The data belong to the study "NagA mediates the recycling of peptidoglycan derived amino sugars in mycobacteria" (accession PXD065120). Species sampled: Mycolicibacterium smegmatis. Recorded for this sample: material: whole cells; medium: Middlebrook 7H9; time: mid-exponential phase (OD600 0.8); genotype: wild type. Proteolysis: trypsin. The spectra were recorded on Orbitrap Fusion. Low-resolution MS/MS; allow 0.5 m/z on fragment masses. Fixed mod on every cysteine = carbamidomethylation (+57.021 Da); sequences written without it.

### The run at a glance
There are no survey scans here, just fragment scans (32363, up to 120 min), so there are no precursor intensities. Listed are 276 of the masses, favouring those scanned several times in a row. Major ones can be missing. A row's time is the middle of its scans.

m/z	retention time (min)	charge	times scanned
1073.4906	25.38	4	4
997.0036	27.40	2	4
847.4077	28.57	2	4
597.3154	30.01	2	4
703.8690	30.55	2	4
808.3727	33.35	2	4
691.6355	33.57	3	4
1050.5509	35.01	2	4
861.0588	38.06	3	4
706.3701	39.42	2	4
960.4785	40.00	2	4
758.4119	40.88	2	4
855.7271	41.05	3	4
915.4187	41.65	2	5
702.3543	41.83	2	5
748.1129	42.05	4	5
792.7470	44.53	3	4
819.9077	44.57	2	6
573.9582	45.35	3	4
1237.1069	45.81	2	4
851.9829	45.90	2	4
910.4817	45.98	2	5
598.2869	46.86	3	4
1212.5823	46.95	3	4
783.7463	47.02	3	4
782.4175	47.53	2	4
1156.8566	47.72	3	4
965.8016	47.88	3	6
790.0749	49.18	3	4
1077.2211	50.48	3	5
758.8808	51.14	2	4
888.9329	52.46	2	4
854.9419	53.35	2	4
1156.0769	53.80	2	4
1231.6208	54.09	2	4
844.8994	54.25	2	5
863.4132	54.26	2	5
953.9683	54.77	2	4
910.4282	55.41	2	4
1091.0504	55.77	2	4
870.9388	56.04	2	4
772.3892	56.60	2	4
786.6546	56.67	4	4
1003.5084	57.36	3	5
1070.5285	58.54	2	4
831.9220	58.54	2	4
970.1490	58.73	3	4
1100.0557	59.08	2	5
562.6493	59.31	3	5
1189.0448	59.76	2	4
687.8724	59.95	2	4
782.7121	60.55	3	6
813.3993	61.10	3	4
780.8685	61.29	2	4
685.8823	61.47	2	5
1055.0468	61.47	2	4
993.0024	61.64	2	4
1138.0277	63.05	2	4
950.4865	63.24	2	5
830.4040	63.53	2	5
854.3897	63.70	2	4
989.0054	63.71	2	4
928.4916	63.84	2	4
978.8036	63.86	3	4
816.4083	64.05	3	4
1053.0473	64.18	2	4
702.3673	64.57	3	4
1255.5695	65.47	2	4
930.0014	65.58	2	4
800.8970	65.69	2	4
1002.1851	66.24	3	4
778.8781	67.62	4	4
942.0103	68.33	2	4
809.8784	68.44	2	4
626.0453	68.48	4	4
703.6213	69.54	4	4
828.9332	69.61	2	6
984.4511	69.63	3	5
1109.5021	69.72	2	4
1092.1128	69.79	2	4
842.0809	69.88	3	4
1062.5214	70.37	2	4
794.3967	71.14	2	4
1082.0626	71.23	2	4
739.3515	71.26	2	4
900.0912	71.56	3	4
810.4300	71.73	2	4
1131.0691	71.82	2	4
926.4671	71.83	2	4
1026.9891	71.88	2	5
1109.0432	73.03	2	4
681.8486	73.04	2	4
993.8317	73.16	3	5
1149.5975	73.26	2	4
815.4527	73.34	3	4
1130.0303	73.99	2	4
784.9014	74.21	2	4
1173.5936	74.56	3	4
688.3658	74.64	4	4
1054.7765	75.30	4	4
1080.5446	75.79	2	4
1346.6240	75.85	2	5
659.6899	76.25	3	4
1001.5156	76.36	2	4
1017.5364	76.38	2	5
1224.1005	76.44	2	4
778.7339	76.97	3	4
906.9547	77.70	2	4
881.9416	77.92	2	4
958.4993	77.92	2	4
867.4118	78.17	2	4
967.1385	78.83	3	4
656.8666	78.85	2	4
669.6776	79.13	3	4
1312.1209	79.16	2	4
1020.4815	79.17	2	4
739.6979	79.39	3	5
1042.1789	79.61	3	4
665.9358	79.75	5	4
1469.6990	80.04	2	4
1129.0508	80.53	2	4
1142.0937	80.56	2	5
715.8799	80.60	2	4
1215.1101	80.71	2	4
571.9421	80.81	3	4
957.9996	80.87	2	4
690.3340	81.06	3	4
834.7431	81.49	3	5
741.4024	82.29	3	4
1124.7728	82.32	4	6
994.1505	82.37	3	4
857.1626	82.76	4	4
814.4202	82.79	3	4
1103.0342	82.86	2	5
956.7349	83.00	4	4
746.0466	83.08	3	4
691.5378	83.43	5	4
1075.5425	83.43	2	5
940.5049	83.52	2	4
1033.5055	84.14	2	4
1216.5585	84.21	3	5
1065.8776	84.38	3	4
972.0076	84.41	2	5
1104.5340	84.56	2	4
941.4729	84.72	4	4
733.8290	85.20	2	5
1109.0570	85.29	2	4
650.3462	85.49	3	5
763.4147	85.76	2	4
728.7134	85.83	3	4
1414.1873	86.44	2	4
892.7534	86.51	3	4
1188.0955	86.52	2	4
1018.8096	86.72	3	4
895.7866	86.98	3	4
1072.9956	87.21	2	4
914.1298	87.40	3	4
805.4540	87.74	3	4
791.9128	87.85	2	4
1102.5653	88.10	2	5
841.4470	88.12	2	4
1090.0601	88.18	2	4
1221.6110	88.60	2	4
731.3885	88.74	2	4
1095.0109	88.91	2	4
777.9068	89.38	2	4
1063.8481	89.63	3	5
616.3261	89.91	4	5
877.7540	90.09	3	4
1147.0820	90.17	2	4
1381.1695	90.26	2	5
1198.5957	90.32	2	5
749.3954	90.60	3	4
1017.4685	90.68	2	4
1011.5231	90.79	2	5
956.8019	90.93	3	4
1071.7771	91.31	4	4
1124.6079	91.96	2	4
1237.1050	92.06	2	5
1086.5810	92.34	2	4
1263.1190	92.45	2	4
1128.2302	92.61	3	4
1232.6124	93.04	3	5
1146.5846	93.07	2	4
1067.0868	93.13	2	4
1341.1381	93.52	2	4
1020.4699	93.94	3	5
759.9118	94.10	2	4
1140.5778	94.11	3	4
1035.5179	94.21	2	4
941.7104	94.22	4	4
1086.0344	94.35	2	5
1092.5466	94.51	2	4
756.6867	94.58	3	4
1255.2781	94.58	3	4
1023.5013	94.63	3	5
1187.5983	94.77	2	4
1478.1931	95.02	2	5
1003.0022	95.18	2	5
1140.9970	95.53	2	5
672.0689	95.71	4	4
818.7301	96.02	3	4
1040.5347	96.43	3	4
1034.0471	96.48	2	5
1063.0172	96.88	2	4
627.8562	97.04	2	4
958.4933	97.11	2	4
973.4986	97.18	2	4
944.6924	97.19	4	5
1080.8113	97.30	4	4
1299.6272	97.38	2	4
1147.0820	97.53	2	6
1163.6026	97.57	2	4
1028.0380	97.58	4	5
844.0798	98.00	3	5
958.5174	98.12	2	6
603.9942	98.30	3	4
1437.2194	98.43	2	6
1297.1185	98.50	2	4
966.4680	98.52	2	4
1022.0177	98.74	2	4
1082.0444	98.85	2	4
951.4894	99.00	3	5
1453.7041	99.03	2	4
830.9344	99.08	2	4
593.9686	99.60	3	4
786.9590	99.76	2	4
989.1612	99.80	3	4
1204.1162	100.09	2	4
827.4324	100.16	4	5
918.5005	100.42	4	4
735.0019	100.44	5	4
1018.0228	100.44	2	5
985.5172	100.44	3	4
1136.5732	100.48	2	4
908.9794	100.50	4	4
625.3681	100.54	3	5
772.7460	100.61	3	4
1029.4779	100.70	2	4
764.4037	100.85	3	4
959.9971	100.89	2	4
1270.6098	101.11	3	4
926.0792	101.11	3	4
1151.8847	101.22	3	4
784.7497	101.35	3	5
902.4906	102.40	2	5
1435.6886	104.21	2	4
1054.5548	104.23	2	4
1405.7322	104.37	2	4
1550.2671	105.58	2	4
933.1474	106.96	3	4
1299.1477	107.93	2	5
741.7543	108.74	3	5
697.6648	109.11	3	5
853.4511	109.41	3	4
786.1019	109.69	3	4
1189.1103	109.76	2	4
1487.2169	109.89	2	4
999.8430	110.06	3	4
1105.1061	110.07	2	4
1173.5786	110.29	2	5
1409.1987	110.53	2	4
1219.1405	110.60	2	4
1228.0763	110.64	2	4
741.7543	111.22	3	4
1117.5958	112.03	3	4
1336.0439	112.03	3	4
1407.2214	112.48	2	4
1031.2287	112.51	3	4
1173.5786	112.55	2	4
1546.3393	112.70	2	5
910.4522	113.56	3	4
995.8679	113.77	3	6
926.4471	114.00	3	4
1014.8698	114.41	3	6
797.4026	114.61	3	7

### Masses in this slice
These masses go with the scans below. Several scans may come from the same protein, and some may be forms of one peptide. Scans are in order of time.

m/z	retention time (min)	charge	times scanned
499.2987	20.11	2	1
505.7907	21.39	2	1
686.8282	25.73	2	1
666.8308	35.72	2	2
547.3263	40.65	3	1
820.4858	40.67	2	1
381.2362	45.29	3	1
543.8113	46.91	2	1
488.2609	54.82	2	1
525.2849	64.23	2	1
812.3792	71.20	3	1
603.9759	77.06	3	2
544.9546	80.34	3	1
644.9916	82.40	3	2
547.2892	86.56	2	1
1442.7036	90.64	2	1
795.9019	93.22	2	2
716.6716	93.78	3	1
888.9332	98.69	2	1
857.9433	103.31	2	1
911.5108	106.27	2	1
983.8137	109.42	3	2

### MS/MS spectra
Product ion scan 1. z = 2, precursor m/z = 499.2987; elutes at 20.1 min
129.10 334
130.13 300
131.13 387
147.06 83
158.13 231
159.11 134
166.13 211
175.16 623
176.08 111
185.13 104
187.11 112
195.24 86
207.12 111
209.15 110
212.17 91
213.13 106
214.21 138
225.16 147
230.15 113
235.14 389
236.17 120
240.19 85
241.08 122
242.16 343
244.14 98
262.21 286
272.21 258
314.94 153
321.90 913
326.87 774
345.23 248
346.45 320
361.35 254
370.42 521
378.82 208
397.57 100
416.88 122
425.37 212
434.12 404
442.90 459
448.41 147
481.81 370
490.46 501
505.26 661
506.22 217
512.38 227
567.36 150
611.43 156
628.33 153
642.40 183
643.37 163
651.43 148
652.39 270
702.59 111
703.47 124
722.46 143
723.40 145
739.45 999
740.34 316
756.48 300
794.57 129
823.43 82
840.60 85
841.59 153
Suggested sequence: LQQVTRPR, probable, 95%
From: Acyl-CoA ligase FadD31 (MSMEI_4769, I7FR23)
Annotated peaks: 175.16 -> y1 | 490.46 -> precursor-18^2 | 442.90 -> y7^2 | 242.16 -> b2 | 756.48 -> y6 | 272.21 -> y2 | 158.13 -> y1-17 | 378.82 -> y6^2 | 611.43 -> y5-17 | 314.94 -> y5^2 | 628.33 -> y5 | 225.16 -> b2-17 | 214.21 -> a2 | 823.43 -> b7

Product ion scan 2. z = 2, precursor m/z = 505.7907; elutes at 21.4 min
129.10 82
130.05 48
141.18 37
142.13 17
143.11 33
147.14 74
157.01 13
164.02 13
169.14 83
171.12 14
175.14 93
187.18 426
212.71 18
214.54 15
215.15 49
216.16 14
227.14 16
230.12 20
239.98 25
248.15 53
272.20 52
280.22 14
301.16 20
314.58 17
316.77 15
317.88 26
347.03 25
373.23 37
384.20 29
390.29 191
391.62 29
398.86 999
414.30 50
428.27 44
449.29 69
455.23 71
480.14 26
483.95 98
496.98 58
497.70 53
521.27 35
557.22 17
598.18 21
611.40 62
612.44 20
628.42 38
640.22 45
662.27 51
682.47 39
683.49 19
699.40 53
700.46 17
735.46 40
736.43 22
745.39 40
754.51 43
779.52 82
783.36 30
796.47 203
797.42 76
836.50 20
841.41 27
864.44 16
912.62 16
Suggested sequence: TLPAAERPR, confident, 99%
From: Acyl-CoA ligase FadD31 (MSMEI_4769, I7FR23)
Annotated peaks: 398.86 -> y7^2 | 187.18 -> a2 | 796.47 -> y7 | 175.14 -> y1 | 779.52 -> y7-17 | 797.42 -> y7 13C | 611.40 -> y5-17 | 699.40 -> y6 | 272.20 -> y2 | 215.15 -> b2 | 428.27 -> y3 | 682.47 -> y6-17 | 628.42 -> y5 | 612.44 -> y5-17 13C | 836.50 -> b8 | 683.49 -> y6-17 13C | 700.46 -> y6 13C

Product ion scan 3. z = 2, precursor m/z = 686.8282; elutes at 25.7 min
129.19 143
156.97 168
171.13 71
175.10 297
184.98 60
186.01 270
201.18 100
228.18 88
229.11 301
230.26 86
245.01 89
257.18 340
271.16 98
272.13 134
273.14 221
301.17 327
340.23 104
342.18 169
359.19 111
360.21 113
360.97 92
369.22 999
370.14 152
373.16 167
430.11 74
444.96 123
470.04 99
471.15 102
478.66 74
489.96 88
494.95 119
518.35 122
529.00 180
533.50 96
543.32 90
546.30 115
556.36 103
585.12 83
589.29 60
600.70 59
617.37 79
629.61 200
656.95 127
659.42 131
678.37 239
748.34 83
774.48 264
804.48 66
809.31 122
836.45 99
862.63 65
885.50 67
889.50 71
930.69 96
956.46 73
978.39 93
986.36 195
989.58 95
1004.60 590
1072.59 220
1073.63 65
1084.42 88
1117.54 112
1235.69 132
Suggested sequence: HYGSTLTEDPPR, confident, 99%
From: Dehydrogenase (MSMEI_1392, I7F8I2)
Annotated peaks: 369.22 -> y3 | 1004.60 -> b9 | 301.17 -> b2 | 175.10 -> y1 | 273.14 -> a2 | 1072.59 -> y10 | 986.36 -> b9-18 | 370.14 -> y3 13C | 272.13 -> y2 | 1235.69 -> y11 | 659.42 -> b6 | 518.35 -> a5 | 546.30 -> b5 | 340.23 -> b3-18 | 889.50 -> b8 | 1073.63 -> y10 13C

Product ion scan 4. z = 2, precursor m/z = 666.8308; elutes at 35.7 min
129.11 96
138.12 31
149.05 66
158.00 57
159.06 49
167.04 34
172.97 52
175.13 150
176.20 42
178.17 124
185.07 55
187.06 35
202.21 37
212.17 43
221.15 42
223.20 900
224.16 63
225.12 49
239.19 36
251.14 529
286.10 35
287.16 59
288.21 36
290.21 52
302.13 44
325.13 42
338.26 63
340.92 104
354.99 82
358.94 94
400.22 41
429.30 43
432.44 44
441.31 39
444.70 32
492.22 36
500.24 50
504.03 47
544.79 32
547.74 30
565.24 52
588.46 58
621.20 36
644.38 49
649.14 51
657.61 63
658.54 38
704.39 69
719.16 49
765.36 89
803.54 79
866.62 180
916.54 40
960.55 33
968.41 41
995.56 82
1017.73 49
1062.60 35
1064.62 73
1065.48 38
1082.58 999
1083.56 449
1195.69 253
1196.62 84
Suggested sequence: HISETGGFSLER, confident, 99%
From: SIMPL domain-containing protein (MSMEG_6215, A0R5J6)
Annotated peaks: 1082.58 -> y10 | 223.20 -> a2 | 251.14 -> b2 | 1083.56 -> y10 13C | 1195.69 -> y11 | 866.62 -> y8 | 175.13 -> y1 | 765.36 -> y7 | 1196.62 -> y11 13C | 995.56 -> y9 | 354.99 -> y6^2 | 1064.62 -> y10-18 | 338.26 -> b3 | 287.16 -> y2-17 | 400.22 -> y3-17 | 916.54 -> b9

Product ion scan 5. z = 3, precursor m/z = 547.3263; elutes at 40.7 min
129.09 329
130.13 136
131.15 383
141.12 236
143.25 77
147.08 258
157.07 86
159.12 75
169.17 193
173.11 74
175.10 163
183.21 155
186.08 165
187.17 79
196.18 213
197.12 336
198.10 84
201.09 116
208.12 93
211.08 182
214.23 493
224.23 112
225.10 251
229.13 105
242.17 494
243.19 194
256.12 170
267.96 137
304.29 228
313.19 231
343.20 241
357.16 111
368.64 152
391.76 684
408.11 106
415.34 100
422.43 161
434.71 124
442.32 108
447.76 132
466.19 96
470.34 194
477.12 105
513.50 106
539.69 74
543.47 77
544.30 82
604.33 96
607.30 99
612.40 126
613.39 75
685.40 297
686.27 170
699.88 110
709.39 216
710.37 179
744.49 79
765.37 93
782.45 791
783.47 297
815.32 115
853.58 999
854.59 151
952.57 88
Suggested sequence: QLPLVHHASIGIQVK, confident, 99%
From: SIMPL domain-containing protein (MSMEG_6215, A0R5J6)
Annotated peaks: 242.17 -> b2 | 214.23 -> a2 | 129.09 -> y1-18 | 147.08 -> y1 | 225.10 -> b2-17 | 470.34 -> y4-17 | 815.32 -> y8 | 224.23 -> b2-18 | 357.16 -> y3-17 | 699.88 -> y13^2 | 408.11 -> y8^2 | 229.13 -> y2-17 | 477.12 -> y9^2 | 952.57 -> y9 | 544.30 -> y5 | 744.49 -> y7 | 539.69 -> b10-18^2

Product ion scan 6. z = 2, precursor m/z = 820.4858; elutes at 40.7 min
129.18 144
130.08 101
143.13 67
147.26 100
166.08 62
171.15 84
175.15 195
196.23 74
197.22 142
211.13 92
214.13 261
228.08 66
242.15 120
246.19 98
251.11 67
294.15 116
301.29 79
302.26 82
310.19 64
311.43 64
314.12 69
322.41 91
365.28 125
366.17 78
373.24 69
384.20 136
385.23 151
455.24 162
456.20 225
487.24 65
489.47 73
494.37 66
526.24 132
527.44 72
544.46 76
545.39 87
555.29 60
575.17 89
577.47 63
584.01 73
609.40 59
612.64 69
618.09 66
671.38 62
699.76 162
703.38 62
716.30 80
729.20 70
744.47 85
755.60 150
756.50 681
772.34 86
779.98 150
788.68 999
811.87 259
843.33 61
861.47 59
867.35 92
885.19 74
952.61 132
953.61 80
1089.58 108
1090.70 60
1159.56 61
Same neutral mass as scan 5, at another charge and at about the same time. Recurring here: that scan's b2, y1, y5, y7 and y9.
Suggested sequence: QLPLVHHASIGIQVK, confident, 99%
From: SIMPL domain-containing protein (MSMEG_6215, A0R5J6)
Annotated peaks: 756.50 -> y14^2 | 214.13 -> a2 | 129.18 -> y1-18 | 952.61 -> y9 | 242.15 -> b2 | 1089.58 -> y10 | 147.26 -> y1 | 246.19 -> y2 | 545.39 -> y10^2 | 744.47 -> y7 | 953.61 -> y9 13C | 544.46 -> y5 | 228.08 -> y2-18 | 487.24 -> y4 | 671.38 -> b6-17 | 1090.70 -> y10 13C

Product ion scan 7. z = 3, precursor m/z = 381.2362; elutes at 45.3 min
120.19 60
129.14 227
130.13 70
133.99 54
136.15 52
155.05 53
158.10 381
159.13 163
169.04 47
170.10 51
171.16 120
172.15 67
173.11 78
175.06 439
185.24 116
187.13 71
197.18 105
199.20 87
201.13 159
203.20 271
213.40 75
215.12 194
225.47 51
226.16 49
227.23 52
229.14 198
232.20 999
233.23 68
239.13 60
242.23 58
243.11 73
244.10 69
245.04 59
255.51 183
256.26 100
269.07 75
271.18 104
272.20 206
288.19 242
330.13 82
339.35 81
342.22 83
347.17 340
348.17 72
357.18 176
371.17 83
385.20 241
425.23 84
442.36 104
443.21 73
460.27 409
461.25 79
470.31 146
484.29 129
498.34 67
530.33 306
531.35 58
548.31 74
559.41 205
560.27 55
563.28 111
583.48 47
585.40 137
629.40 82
Suggested sequence: IKDLIVIDGR, confident, 99%
From: Acyl-CoA ligase FadD31 (MSMEI_4769, I7FR23)
Annotated peaks: 232.20 -> y2 | 175.06 -> y1 | 460.27 -> y4 | 158.10 -> y1-17 | 347.17 -> y3 | 559.41 -> y5 | 215.12 -> y2-17 | 357.18 -> b3 | 470.31 -> b4 | 484.29 -> b9^2 | 342.22 -> b6^2 | 330.13 -> y3-17 | 461.25 -> y4 13C | 242.23 -> b2 | 560.27 -> y5 13C | 583.48 -> b5

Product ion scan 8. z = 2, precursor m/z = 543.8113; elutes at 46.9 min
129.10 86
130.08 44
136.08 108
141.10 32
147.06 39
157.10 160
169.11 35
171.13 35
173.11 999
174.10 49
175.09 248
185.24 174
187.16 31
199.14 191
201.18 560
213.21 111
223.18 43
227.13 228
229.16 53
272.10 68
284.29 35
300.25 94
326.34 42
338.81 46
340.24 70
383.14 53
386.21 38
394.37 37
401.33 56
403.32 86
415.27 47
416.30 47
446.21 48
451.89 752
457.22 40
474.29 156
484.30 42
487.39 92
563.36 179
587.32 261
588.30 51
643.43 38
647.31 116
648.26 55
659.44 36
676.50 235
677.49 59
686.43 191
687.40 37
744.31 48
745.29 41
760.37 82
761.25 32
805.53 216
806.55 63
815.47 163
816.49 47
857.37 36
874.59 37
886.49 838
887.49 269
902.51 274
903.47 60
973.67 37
Suggested sequence: TVAEVLAVER, confident, 99%
From: NUDIX hydrolase (MSMEI_1017, I7FIX8)
Annotated peaks: 173.11 -> a2 | 886.49 -> y8 | 201.18 -> b2 | 887.49 -> y8 13C | 587.32 -> y5 | 175.09 -> y1 | 686.43 -> y6 | 815.47 -> y7 | 157.10 -> y1-18 | 474.29 -> y4 | 403.32 -> y3 | 272.10 -> b3 | 401.33 -> b4 | 383.14 -> b4-18 | 588.30 -> y5 13C | 816.49 -> y7 13C | 457.22 -> y4-17 | 386.21 -> y3-17 | 687.40 -> y6 13C

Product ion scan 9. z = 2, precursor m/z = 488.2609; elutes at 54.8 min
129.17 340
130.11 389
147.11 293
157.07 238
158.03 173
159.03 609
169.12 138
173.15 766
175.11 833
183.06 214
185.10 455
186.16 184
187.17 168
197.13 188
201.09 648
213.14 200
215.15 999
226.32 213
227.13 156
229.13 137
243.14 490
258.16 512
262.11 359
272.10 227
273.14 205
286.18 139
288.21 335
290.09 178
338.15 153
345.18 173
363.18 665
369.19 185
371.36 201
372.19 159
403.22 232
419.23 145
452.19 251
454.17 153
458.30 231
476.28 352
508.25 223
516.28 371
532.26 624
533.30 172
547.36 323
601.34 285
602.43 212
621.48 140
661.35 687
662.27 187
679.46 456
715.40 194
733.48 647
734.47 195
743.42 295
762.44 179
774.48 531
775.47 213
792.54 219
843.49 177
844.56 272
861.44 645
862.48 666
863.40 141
Suggested sequence: IEWALTDK, confident, 99%
From: SIMPL domain-containing protein (MSMEG_6215, A0R5J6)
Annotated peaks: 215.15 -> a2 | 862.48 -> y7 | 363.18 -> y3 | 733.48 -> y6 | 159.03 -> imm W | 243.14 -> b2 | 262.11 -> y2 | 476.28 -> y4 | 129.17 -> y1-18 | 547.36 -> y5 | 147.11 -> y1 | 458.30 -> y4-18 | 734.47 -> y6 13C | 715.40 -> y6-18 | 345.18 -> y3-18 | 863.40 -> y7 13C

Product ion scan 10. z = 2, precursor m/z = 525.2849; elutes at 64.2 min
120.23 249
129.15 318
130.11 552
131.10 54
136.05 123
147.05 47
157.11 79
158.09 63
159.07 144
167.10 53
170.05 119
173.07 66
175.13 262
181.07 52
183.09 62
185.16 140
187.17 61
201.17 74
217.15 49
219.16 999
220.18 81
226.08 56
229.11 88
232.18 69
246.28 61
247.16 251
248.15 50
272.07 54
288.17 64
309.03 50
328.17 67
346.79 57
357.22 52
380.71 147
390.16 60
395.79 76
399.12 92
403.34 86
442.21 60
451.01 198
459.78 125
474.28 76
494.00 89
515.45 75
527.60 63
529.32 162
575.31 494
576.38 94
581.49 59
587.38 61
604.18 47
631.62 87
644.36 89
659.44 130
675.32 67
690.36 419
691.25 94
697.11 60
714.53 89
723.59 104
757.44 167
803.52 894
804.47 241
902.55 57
Suggested sequence: FVLESDALR, confident, 99%
From: GntR-family transcriptional regulator (MSMEI_3265, I7FLX8)
Annotated peaks: 219.16 -> a2 | 803.52 -> y7 | 690.36 -> y6 | 175.13 -> y1 | 247.16 -> b2 | 804.47 -> y7 13C | 229.11 -> b2-18 | 157.11 -> y1-18 | 474.28 -> y4 | 288.17 -> y2 | 902.55 -> y8

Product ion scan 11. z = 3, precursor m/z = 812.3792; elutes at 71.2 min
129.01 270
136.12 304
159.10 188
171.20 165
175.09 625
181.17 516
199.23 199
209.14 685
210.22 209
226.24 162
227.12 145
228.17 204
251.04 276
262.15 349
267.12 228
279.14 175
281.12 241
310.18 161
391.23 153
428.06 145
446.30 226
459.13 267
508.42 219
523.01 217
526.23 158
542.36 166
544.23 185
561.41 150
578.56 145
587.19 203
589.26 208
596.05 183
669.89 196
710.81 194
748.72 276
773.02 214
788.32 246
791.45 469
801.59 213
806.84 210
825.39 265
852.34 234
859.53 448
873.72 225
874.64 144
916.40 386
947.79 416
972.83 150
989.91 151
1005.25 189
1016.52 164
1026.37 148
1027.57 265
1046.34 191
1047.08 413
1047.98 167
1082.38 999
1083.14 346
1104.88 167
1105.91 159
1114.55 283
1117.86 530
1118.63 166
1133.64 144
Suggested sequence: HAAM[Oxidation]DFVAGVMVFPGGGVDDRDR, confident, 99%
From: NUDIX hydrolase (MSMEI_1017, I7FIX8)
Annotated peaks: 209.14 -> b2 | 175.09 -> y1 | 181.17 -> a2 | 859.53 -> b8 | 947.79 -> y18^2 | 916.40 -> b9 | 262.15 -> b3-18 | 788.32 -> b7 | 281.12 -> y4^2 | 446.30 -> y3 | 508.42 -> b10^2 | 710.81 -> y13^2 | 1005.25 -> y19^2 | 596.05 -> y11^2 | 542.36 -> b5 | 561.41 -> y4

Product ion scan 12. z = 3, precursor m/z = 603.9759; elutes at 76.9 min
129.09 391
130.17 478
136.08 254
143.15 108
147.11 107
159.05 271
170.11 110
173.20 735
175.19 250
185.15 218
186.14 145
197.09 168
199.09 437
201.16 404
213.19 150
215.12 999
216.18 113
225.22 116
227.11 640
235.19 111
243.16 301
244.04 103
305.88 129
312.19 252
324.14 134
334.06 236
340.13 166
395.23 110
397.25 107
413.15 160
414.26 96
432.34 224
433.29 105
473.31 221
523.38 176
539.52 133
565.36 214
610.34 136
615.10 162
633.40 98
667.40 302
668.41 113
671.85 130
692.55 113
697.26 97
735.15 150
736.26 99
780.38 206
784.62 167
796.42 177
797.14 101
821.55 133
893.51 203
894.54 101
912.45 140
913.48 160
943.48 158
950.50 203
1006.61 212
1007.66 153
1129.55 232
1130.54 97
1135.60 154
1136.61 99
Suggested sequence: EIPELVDAFEGHAQVR, confident, 99%
From: GntR-family transcriptional regulator (MSMEI_3265, I7FLX8)
Annotated peaks: 215.12 -> a2 | 667.40 -> y6 | 243.16 -> b2 | 312.19 -> a3 | 175.19 -> y1 | 1129.55 -> y10 | 473.31 -> y4 | 565.36 -> y10^2 | 796.42 -> y7 or b7 | 784.62 -> y14^2 | 340.13 -> b3 | 615.10 -> y11^2 | 943.48 -> y8 | 610.34 -> y5 | 305.88 -> y5^2 | 668.41 -> y6 13C | 1130.54 -> y10 13C

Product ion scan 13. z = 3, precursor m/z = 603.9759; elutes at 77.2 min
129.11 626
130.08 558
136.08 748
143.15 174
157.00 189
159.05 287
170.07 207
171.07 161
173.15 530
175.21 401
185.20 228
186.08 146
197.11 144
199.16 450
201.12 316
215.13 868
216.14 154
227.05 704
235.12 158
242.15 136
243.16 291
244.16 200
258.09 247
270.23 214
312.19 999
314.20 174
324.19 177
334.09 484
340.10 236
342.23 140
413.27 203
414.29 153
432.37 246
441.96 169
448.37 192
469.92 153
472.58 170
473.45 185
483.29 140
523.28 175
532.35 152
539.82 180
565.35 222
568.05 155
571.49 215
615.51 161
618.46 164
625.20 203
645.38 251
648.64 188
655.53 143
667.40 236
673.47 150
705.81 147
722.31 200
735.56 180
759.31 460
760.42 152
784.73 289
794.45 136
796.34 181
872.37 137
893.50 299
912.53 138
Same precursor as scan 12 and at about the same time. Recurring here: scan 12's b2, b3, y1, y4, y6, y10^2 and y14^2.
Suggested sequence: EIPELVDAFEGHAQVR, confident, 99%
From: GntR-family transcriptional regulator (MSMEI_3265, I7FLX8)
Annotated peaks: 312.19 -> a3 | 215.13 -> a2 | 175.21 -> y1 | 243.16 -> b2 | 784.73 -> y14^2 | 340.10 -> b3 | 667.40 -> y6 | 565.35 -> y10^2 | 473.45 -> y4 | 796.34 -> y7 or b7 | 472.58 -> y8^2

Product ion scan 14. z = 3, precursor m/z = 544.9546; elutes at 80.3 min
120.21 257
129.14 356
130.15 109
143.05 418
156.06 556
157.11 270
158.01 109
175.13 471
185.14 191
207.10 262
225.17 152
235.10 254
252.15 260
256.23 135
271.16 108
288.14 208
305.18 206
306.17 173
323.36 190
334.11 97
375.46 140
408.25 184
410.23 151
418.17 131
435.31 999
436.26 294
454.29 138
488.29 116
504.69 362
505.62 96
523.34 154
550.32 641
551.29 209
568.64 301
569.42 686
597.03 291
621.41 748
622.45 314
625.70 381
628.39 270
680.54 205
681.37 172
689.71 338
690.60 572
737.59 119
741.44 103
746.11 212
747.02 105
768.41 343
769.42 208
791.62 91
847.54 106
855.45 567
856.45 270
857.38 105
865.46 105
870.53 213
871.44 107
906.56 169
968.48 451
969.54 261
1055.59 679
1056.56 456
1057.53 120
Suggested sequence: AALANHSLSFADFLR, confident, 99%
From: NUDIX hydrolase (MSMEI_1017, I7FIX8)
Annotated peaks: 435.31 -> y3 | 621.41 -> y5 | 1055.59 -> y9 | 550.32 -> y4 | 855.45 -> y7 | 175.13 -> y1 | 1056.56 -> y9 13C | 968.48 -> y8 | 143.05 -> b2 | 768.41 -> y6 | 689.71 -> y12^2 | 622.45 -> y5 13C | 436.26 -> y3 13C | 597.03 -> y10^2 | 856.45 -> y7 13C | 969.54 -> y8 13C | 120.21 -> imm F | 746.11 -> y13^2 | 551.29 -> y4 13C | 288.14 -> y2 | 769.42 -> y6 13C | 680.54 -> y12-18^2 | 256.23 -> b3 | 271.16 -> y2-17 | 865.46 -> b9

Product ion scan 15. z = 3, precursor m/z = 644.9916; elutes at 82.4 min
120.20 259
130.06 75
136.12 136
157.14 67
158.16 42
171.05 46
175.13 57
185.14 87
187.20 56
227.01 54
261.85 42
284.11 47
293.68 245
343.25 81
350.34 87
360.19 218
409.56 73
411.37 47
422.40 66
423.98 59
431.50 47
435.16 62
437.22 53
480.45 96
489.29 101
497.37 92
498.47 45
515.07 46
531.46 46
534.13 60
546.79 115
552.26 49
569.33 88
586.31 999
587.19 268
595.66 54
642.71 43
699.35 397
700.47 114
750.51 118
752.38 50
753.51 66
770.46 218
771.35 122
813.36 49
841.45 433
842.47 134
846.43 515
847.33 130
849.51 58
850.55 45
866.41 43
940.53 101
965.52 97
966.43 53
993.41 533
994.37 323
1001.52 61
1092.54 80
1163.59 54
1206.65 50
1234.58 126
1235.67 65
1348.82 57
Suggested sequence: RYDTYFFVAALPEGQR, confident, 99%
From: NUDIX hydrolase (MSMEI_1017, I7FIX8)
Annotated peaks: 586.31 -> y5 | 993.41 -> b7 | 846.43 -> b6 | 841.45 -> y8 | 699.35 -> y6 or b5 | 994.37 -> b7 13C | 587.19 -> y5 13C | 120.20 -> imm F | 293.68 -> y5^2 | 770.46 -> y7 | 360.19 -> y3 | 136.12 -> imm Y | 842.47 -> y8 13C | 847.33 -> b6 13C | 1234.58 -> b10 or y11 | 771.35 -> y7 13C | 546.79 -> b8^2 | 940.53 -> y9 | 489.29 -> y4 | 965.52 -> a7 | 497.37 -> b7^2 | 569.33 -> y5-17 | 350.34 -> b5^2 or y6^2 | 343.25 -> y3-17 | 1092.54 -> b8 | 157.14 -> y1-18 | 435.16 -> b3 | 175.13 -> y1 | 1163.59 -> b9 | 752.38 -> y7-18

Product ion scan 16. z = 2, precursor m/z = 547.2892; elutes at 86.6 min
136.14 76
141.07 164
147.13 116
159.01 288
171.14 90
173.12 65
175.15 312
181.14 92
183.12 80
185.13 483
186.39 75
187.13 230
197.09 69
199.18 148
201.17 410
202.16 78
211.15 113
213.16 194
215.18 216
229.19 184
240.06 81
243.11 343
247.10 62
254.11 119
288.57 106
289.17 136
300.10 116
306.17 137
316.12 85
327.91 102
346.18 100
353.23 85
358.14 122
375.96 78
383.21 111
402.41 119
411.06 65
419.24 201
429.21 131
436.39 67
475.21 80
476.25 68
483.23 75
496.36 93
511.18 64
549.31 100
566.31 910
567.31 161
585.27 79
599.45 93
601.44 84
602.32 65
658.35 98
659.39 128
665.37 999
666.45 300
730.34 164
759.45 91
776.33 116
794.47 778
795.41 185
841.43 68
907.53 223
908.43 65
Suggested sequence: ADLEVFLMR, confident, 99%
From: NUDIX hydrolase (MSMEI_1017, I7FIX8)
Annotated peaks: 665.37 -> y5 | 566.31 -> y4 | 794.47 -> y6 | 175.15 -> y1 | 666.45 -> y5 13C | 159.01 -> a2 | 187.13 -> b2 | 907.53 -> y7 | 419.24 -> y3 | 795.41 -> y6 13C | 567.31 -> y4 13C | 306.17 -> y2 | 289.17 -> y2-17 | 429.21 -> b4 | 300.10 -> b3 | 549.31 -> y4-17 | 411.06 -> b4-18 | 908.43 -> y7 13C

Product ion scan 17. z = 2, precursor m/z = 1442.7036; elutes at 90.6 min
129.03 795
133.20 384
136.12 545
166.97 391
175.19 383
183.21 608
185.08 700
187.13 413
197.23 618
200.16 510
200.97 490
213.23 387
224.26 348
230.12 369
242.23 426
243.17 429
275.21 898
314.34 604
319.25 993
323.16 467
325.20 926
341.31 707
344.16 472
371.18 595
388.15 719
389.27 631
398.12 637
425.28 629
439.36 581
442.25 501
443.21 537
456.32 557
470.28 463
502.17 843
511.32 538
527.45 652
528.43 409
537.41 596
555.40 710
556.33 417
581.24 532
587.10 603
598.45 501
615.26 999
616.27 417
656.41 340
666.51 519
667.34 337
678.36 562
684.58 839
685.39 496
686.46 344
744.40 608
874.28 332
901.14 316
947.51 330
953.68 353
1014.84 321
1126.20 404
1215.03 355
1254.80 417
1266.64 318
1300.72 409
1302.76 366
Suggested sequence: KIVTIEPSLSTEGNNWEIEYFDSGR, probable, 90%
From: NUDIX hydrolase (MSMEI_1017, I7FIX8)
Annotated peaks: 319.25 -> y3 | 684.58 -> b6 | 555.40 -> b5 | 341.31 -> b3 | 744.40 -> y6 | 537.41 -> b5-18 | 136.12 -> imm Y | 581.24 -> y5 | 666.51 -> b6-18 | 442.25 -> b4 | 242.23 -> b2 | 175.19 -> y1 | 224.26 -> b2-18

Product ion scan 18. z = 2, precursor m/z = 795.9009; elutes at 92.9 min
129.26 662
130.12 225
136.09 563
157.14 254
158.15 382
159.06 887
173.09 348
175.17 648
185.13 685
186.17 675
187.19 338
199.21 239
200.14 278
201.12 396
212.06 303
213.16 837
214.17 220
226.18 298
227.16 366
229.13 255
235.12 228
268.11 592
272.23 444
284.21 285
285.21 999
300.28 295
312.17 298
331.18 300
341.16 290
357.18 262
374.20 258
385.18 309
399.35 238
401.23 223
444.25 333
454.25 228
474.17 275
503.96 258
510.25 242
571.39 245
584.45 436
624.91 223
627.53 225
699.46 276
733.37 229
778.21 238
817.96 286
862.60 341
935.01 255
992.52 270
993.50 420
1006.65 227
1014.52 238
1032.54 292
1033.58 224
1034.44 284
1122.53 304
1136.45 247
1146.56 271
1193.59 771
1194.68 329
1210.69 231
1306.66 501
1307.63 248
Suggested sequence: NAVIAEMYDALQPR, confident, 98%
From: GntR-family transcriptional regulator (MSMEI_3265, I7FLX8)
Annotated peaks: 285.21 -> b3 | 1193.59 -> y10 | 175.17 -> y1 | 268.11 -> b3-17 | 136.09 -> imm Y | 1306.66 -> y11 | 272.23 -> y2 | 584.45 -> y5 | 993.50 -> y8 | 158.15 -> a2 | 862.60 -> y7 | 1194.68 -> y10 13C | 1122.53 -> y9 | 699.46 -> y6 | 157.14 -> y1-18 | 1307.63 -> y11 13C

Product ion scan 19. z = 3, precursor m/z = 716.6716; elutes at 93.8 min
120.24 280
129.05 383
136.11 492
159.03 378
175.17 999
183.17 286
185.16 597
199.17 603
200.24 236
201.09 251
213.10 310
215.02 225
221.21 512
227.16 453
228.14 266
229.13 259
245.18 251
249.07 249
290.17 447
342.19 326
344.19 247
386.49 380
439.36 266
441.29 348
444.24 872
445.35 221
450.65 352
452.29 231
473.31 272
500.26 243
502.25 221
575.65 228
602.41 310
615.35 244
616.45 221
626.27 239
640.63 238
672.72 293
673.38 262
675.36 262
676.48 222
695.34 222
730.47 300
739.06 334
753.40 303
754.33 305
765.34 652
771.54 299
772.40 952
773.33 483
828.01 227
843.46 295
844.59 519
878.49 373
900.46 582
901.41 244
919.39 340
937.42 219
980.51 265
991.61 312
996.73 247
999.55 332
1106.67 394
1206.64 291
Suggested sequence: HAAMDFVAGVMVFPGGGVDDR, probable, 90%
From: NUDIX hydrolase (MSMEI_1017, I7FIX8)
Annotated peaks: 175.17 -> y1 | 772.40 -> y8 or b7 | 900.46 -> b9 | 290.17 -> y2 | 919.39 -> y9 | 999.55 -> b10 | 754.33 -> b7-18 | 843.46 -> b8 | 120.24 -> imm F | 673.38 -> b6 | 675.36 -> y7 | 615.35 -> b12^2 | 901.41 -> b9 13C | 500.26 -> b10^2 | 575.65 -> y11^2

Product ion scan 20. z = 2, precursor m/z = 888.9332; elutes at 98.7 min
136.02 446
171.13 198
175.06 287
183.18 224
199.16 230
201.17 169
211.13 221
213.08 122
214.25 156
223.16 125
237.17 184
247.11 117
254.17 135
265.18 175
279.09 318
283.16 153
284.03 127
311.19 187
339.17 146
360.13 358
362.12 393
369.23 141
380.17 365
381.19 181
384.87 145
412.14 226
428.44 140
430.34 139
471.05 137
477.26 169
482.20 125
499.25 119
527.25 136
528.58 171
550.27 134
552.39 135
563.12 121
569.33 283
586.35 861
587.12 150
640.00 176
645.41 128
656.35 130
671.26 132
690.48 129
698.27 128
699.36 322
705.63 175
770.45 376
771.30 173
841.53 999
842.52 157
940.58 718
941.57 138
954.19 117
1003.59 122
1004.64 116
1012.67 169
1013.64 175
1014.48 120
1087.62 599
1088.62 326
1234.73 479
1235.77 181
Against scan 15, the neutral mass is about 156.10 Da lighter. The peaks in common include scan 15's y1, y3, y5, y7, y8 and y9. Shifted by that mass: that scan's b3 to 279.09 (b2 here).
Suggested sequence: YDTYFFVAALPEGQR, confident, 99%
From: NUDIX hydrolase (MSMEI_1017, I7FIX8)
Annotated peaks: 841.53 -> y8 | 586.35 -> y5 | 940.58 -> y9 | 1087.62 -> y10 | 1234.73 -> y11 | 362.12 -> b3-18 | 770.45 -> y7 | 380.17 -> b3 | 360.13 -> y3 | 1088.62 -> y10 13C | 699.36 -> y6 | 279.09 -> b2 | 175.06 -> y1 | 569.33 -> y5-17 | 1235.77 -> y11 13C | 771.30 -> y7 13C | 842.52 -> y8 13C | 941.57 -> y9 13C | 471.05 -> y9^2

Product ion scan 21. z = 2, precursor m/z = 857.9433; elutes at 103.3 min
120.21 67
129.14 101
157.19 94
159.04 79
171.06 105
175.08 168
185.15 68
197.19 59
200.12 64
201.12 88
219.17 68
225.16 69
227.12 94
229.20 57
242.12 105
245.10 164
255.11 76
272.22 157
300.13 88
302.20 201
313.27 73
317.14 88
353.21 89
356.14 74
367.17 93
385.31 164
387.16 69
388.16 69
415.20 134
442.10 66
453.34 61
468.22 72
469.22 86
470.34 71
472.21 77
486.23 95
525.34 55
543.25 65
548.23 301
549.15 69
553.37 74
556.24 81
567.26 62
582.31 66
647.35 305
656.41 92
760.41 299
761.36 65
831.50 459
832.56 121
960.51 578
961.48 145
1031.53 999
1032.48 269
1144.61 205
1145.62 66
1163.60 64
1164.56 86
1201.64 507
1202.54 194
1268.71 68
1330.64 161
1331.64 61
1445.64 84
Suggested sequence: LGVDEGLAEALVCAAAR, confident, 99%
From: NUDIX hydrolase (MSMEI_1017, I7FIX8)
Annotated peaks: 1031.53 -> y10 | 960.51 -> y9 | 1201.64 -> y12 | 831.50 -> y8 | 647.35 -> y6 | 548.23 -> y5 | 760.41 -> y7 | 1032.48 -> y10 13C | 1144.61 -> y11 | 1202.54 -> y12 13C | 175.08 -> y1 | 385.31 -> b4 | 1330.64 -> y13 | 961.48 -> y9 13C | 832.56 -> y8 13C | 171.06 -> b2 | 242.12 -> a3 | 486.23 -> a5 | 157.19 -> y1-18 | 367.17 -> b4-18 | 656.41 -> a7 | 300.13 -> y3-17 | 317.14 -> y3 | 1445.64 -> y14 | 553.37 -> b6-18 | 549.15 -> y5 13C | 1145.62 -> y11 13C | 761.36 -> y7 13C | 543.25 -> a6 | 1331.64 -> y13 13C | 229.20 -> y2-17

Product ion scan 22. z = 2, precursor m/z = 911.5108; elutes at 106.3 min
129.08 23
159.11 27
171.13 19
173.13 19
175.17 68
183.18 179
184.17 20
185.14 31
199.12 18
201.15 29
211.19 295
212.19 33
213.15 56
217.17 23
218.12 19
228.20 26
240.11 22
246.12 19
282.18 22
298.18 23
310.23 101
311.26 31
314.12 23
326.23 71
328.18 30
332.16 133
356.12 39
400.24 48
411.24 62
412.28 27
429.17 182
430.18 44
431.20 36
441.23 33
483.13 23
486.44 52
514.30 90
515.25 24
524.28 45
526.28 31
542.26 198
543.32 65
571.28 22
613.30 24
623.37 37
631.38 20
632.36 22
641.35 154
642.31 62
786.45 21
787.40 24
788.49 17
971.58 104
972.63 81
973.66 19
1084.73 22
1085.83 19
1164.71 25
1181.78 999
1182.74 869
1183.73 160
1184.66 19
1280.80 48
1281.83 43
Suggested sequence: TDDPLVPLPAATVMLIR, confident, 99%
From: NUDIX hydrolase (MSMEI_1017, I7FIX8)
Annotated peaks: 1181.78 -> y11 | 1182.74 -> y11 13C | 542.26 -> b5 | 429.17 -> b4 | 641.35 -> b6 | 332.16 -> b3 | 971.58 -> y9 | 514.30 -> a5 or y4-18 | 972.63 -> y9 13C | 175.17 -> y1 | 543.32 -> b5 13C | 642.31 -> b6 13C | 411.24 -> b4-18 | 486.44 -> y9^2 | 1280.80 -> y12 | 524.28 -> b5-18 | 430.18 -> b4 13C | 1281.83 -> y12 13C | 623.37 -> b6-18 | 1164.71 -> y11-17 | 613.30 -> a6 | 217.17 -> b2 | 314.12 -> b3-18 | 1084.73 -> y10 | 786.45 -> y7-17 | 631.38 -> y5 | 1085.83 -> y10 13C | 199.12 -> b2-18

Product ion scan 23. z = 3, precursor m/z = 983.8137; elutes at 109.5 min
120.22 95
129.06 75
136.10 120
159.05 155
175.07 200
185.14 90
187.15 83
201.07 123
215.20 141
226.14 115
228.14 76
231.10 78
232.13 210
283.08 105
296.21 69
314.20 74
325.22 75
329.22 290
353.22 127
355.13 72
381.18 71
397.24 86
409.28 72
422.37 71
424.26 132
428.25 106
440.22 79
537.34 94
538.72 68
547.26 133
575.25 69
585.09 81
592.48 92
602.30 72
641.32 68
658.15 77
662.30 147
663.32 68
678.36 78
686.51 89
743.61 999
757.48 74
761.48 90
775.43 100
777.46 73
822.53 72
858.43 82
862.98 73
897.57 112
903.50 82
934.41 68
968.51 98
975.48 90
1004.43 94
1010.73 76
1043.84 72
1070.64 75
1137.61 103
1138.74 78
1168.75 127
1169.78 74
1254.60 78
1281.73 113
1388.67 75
Suggested sequence: AGLDDFEAGNTFLLPPTWTQLDSLDGR, probable, 90%
From: NUDIX hydrolase (MSMEI_1017, I7FIX8)
Annotated peaks: 743.61 -> y13^2 | 329.22 -> y3-18 or a4 | 232.13 -> y2 | 175.07 -> y1 | 159.05 -> imm W | 662.30 -> y6 | 215.20 -> y2-17 | 547.26 -> y5 | 775.43 -> y7 | 120.22 -> imm F | 1004.43 -> y9 | 903.50 -> y8 | 858.43 -> b9-18 | 1388.67 -> y12 | 129.06 -> b2 | 663.32 -> y6 13C

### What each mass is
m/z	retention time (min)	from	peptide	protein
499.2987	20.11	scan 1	LQQVTRPR	Acyl-CoA ligase FadD31 (I7FR23)
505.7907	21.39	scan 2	TLPAAERPR	Acyl-CoA ligase FadD31 (I7FR23)
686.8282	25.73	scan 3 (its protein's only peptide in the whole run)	HYGSTLTEDPPR	Dehydrogenase (I7F8I2) (rests on one peptide)
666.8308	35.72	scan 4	HISETGGFSLER	SIMPL domain-containing protein (A0R5J6)
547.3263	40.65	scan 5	QLPLVHHASIGIQVK	SIMPL domain-containing protein (A0R5J6)
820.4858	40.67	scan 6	QLPLVHHASIGIQVK	SIMPL domain-containing protein (A0R5J6)
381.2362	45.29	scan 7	IKDLIVIDGR	Acyl-CoA ligase FadD31 (I7FR23)
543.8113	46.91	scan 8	TVAEVLAVER	NUDIX hydrolase (I7FIX8)
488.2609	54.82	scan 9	IEWALTDK	SIMPL domain-containing protein (A0R5J6)
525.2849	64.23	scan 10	FVLESDALR	GntR-family transcriptional regulator (I7FLX8)
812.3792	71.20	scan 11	HAAM[Oxidation]DFVAGVMVFPGGGVDDRDR	NUDIX hydrolase (I7FIX8)
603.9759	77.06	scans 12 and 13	EIPELVDAFEGHAQVR	GntR-family transcriptional regulator (I7FLX8)
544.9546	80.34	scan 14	AALANHSLSFADFLR	NUDIX hydrolase (I7FIX8)
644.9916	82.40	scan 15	RYDTYFFVAALPEGQR	NUDIX hydrolase (I7FIX8)
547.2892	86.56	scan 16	ADLEVFLMR	NUDIX hydrolase (I7FIX8)
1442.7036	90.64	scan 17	KIVTIEPSLSTEGNNWEIEYFDSGR	NUDIX hydrolase (I7FIX8)
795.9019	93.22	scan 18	NAVIAEMYDALQPR	GntR-family transcriptional regulator (I7FLX8)
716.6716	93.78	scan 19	HAAMDFVAGVMVFPGGGVDDR	NUDIX hydrolase (I7FIX8)
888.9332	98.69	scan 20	YDTYFFVAALPEGQR	NUDIX hydrolase (I7FIX8)
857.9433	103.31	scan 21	LGVDEGLAEALVCAAAR	NUDIX hydrolase (I7FIX8)
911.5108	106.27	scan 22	TDDPLVPLPAATVMLIR	NUDIX hydrolase (I7FIX8)
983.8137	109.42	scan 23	AGLDDFEAGNTFLLPPTWTQLDSLDGR	NUDIX hydrolase (I7FIX8)

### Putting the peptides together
- Scans 1, 2 and 7: 3 peptides of Acyl-CoA ligase FadD31 (MSMEI_4769, I7FR23). These scans cover residues 106-113, 183-191 and 517-526 of its 640 residues.
- Scans 4, 5, 6 and 9: 3 peptides of SIMPL domain-containing protein (MSMEG_6215, A0R5J6). These scans cover residues 102-116 and 130-149 of its 241 residues.
- Scans 8, 11, 14, 15, 16, 17, 19, 20, 21, 22 and 23: 11 peptides of NUDIX hydrolase (MSMEI_1017, I7FIX8). These scans cover residues 2-18, 26-34, 36-58, 76-92, 126-140, 167-182 and 200-261 of its 273 residues.
- Scans 10, 12, 13 and 18: 3 peptides of GntR-family transcriptional regulator (MSMEI_3265, I7FLX8). These scans cover residues 108-116, 165-178 and 226-241 of its 244 residues.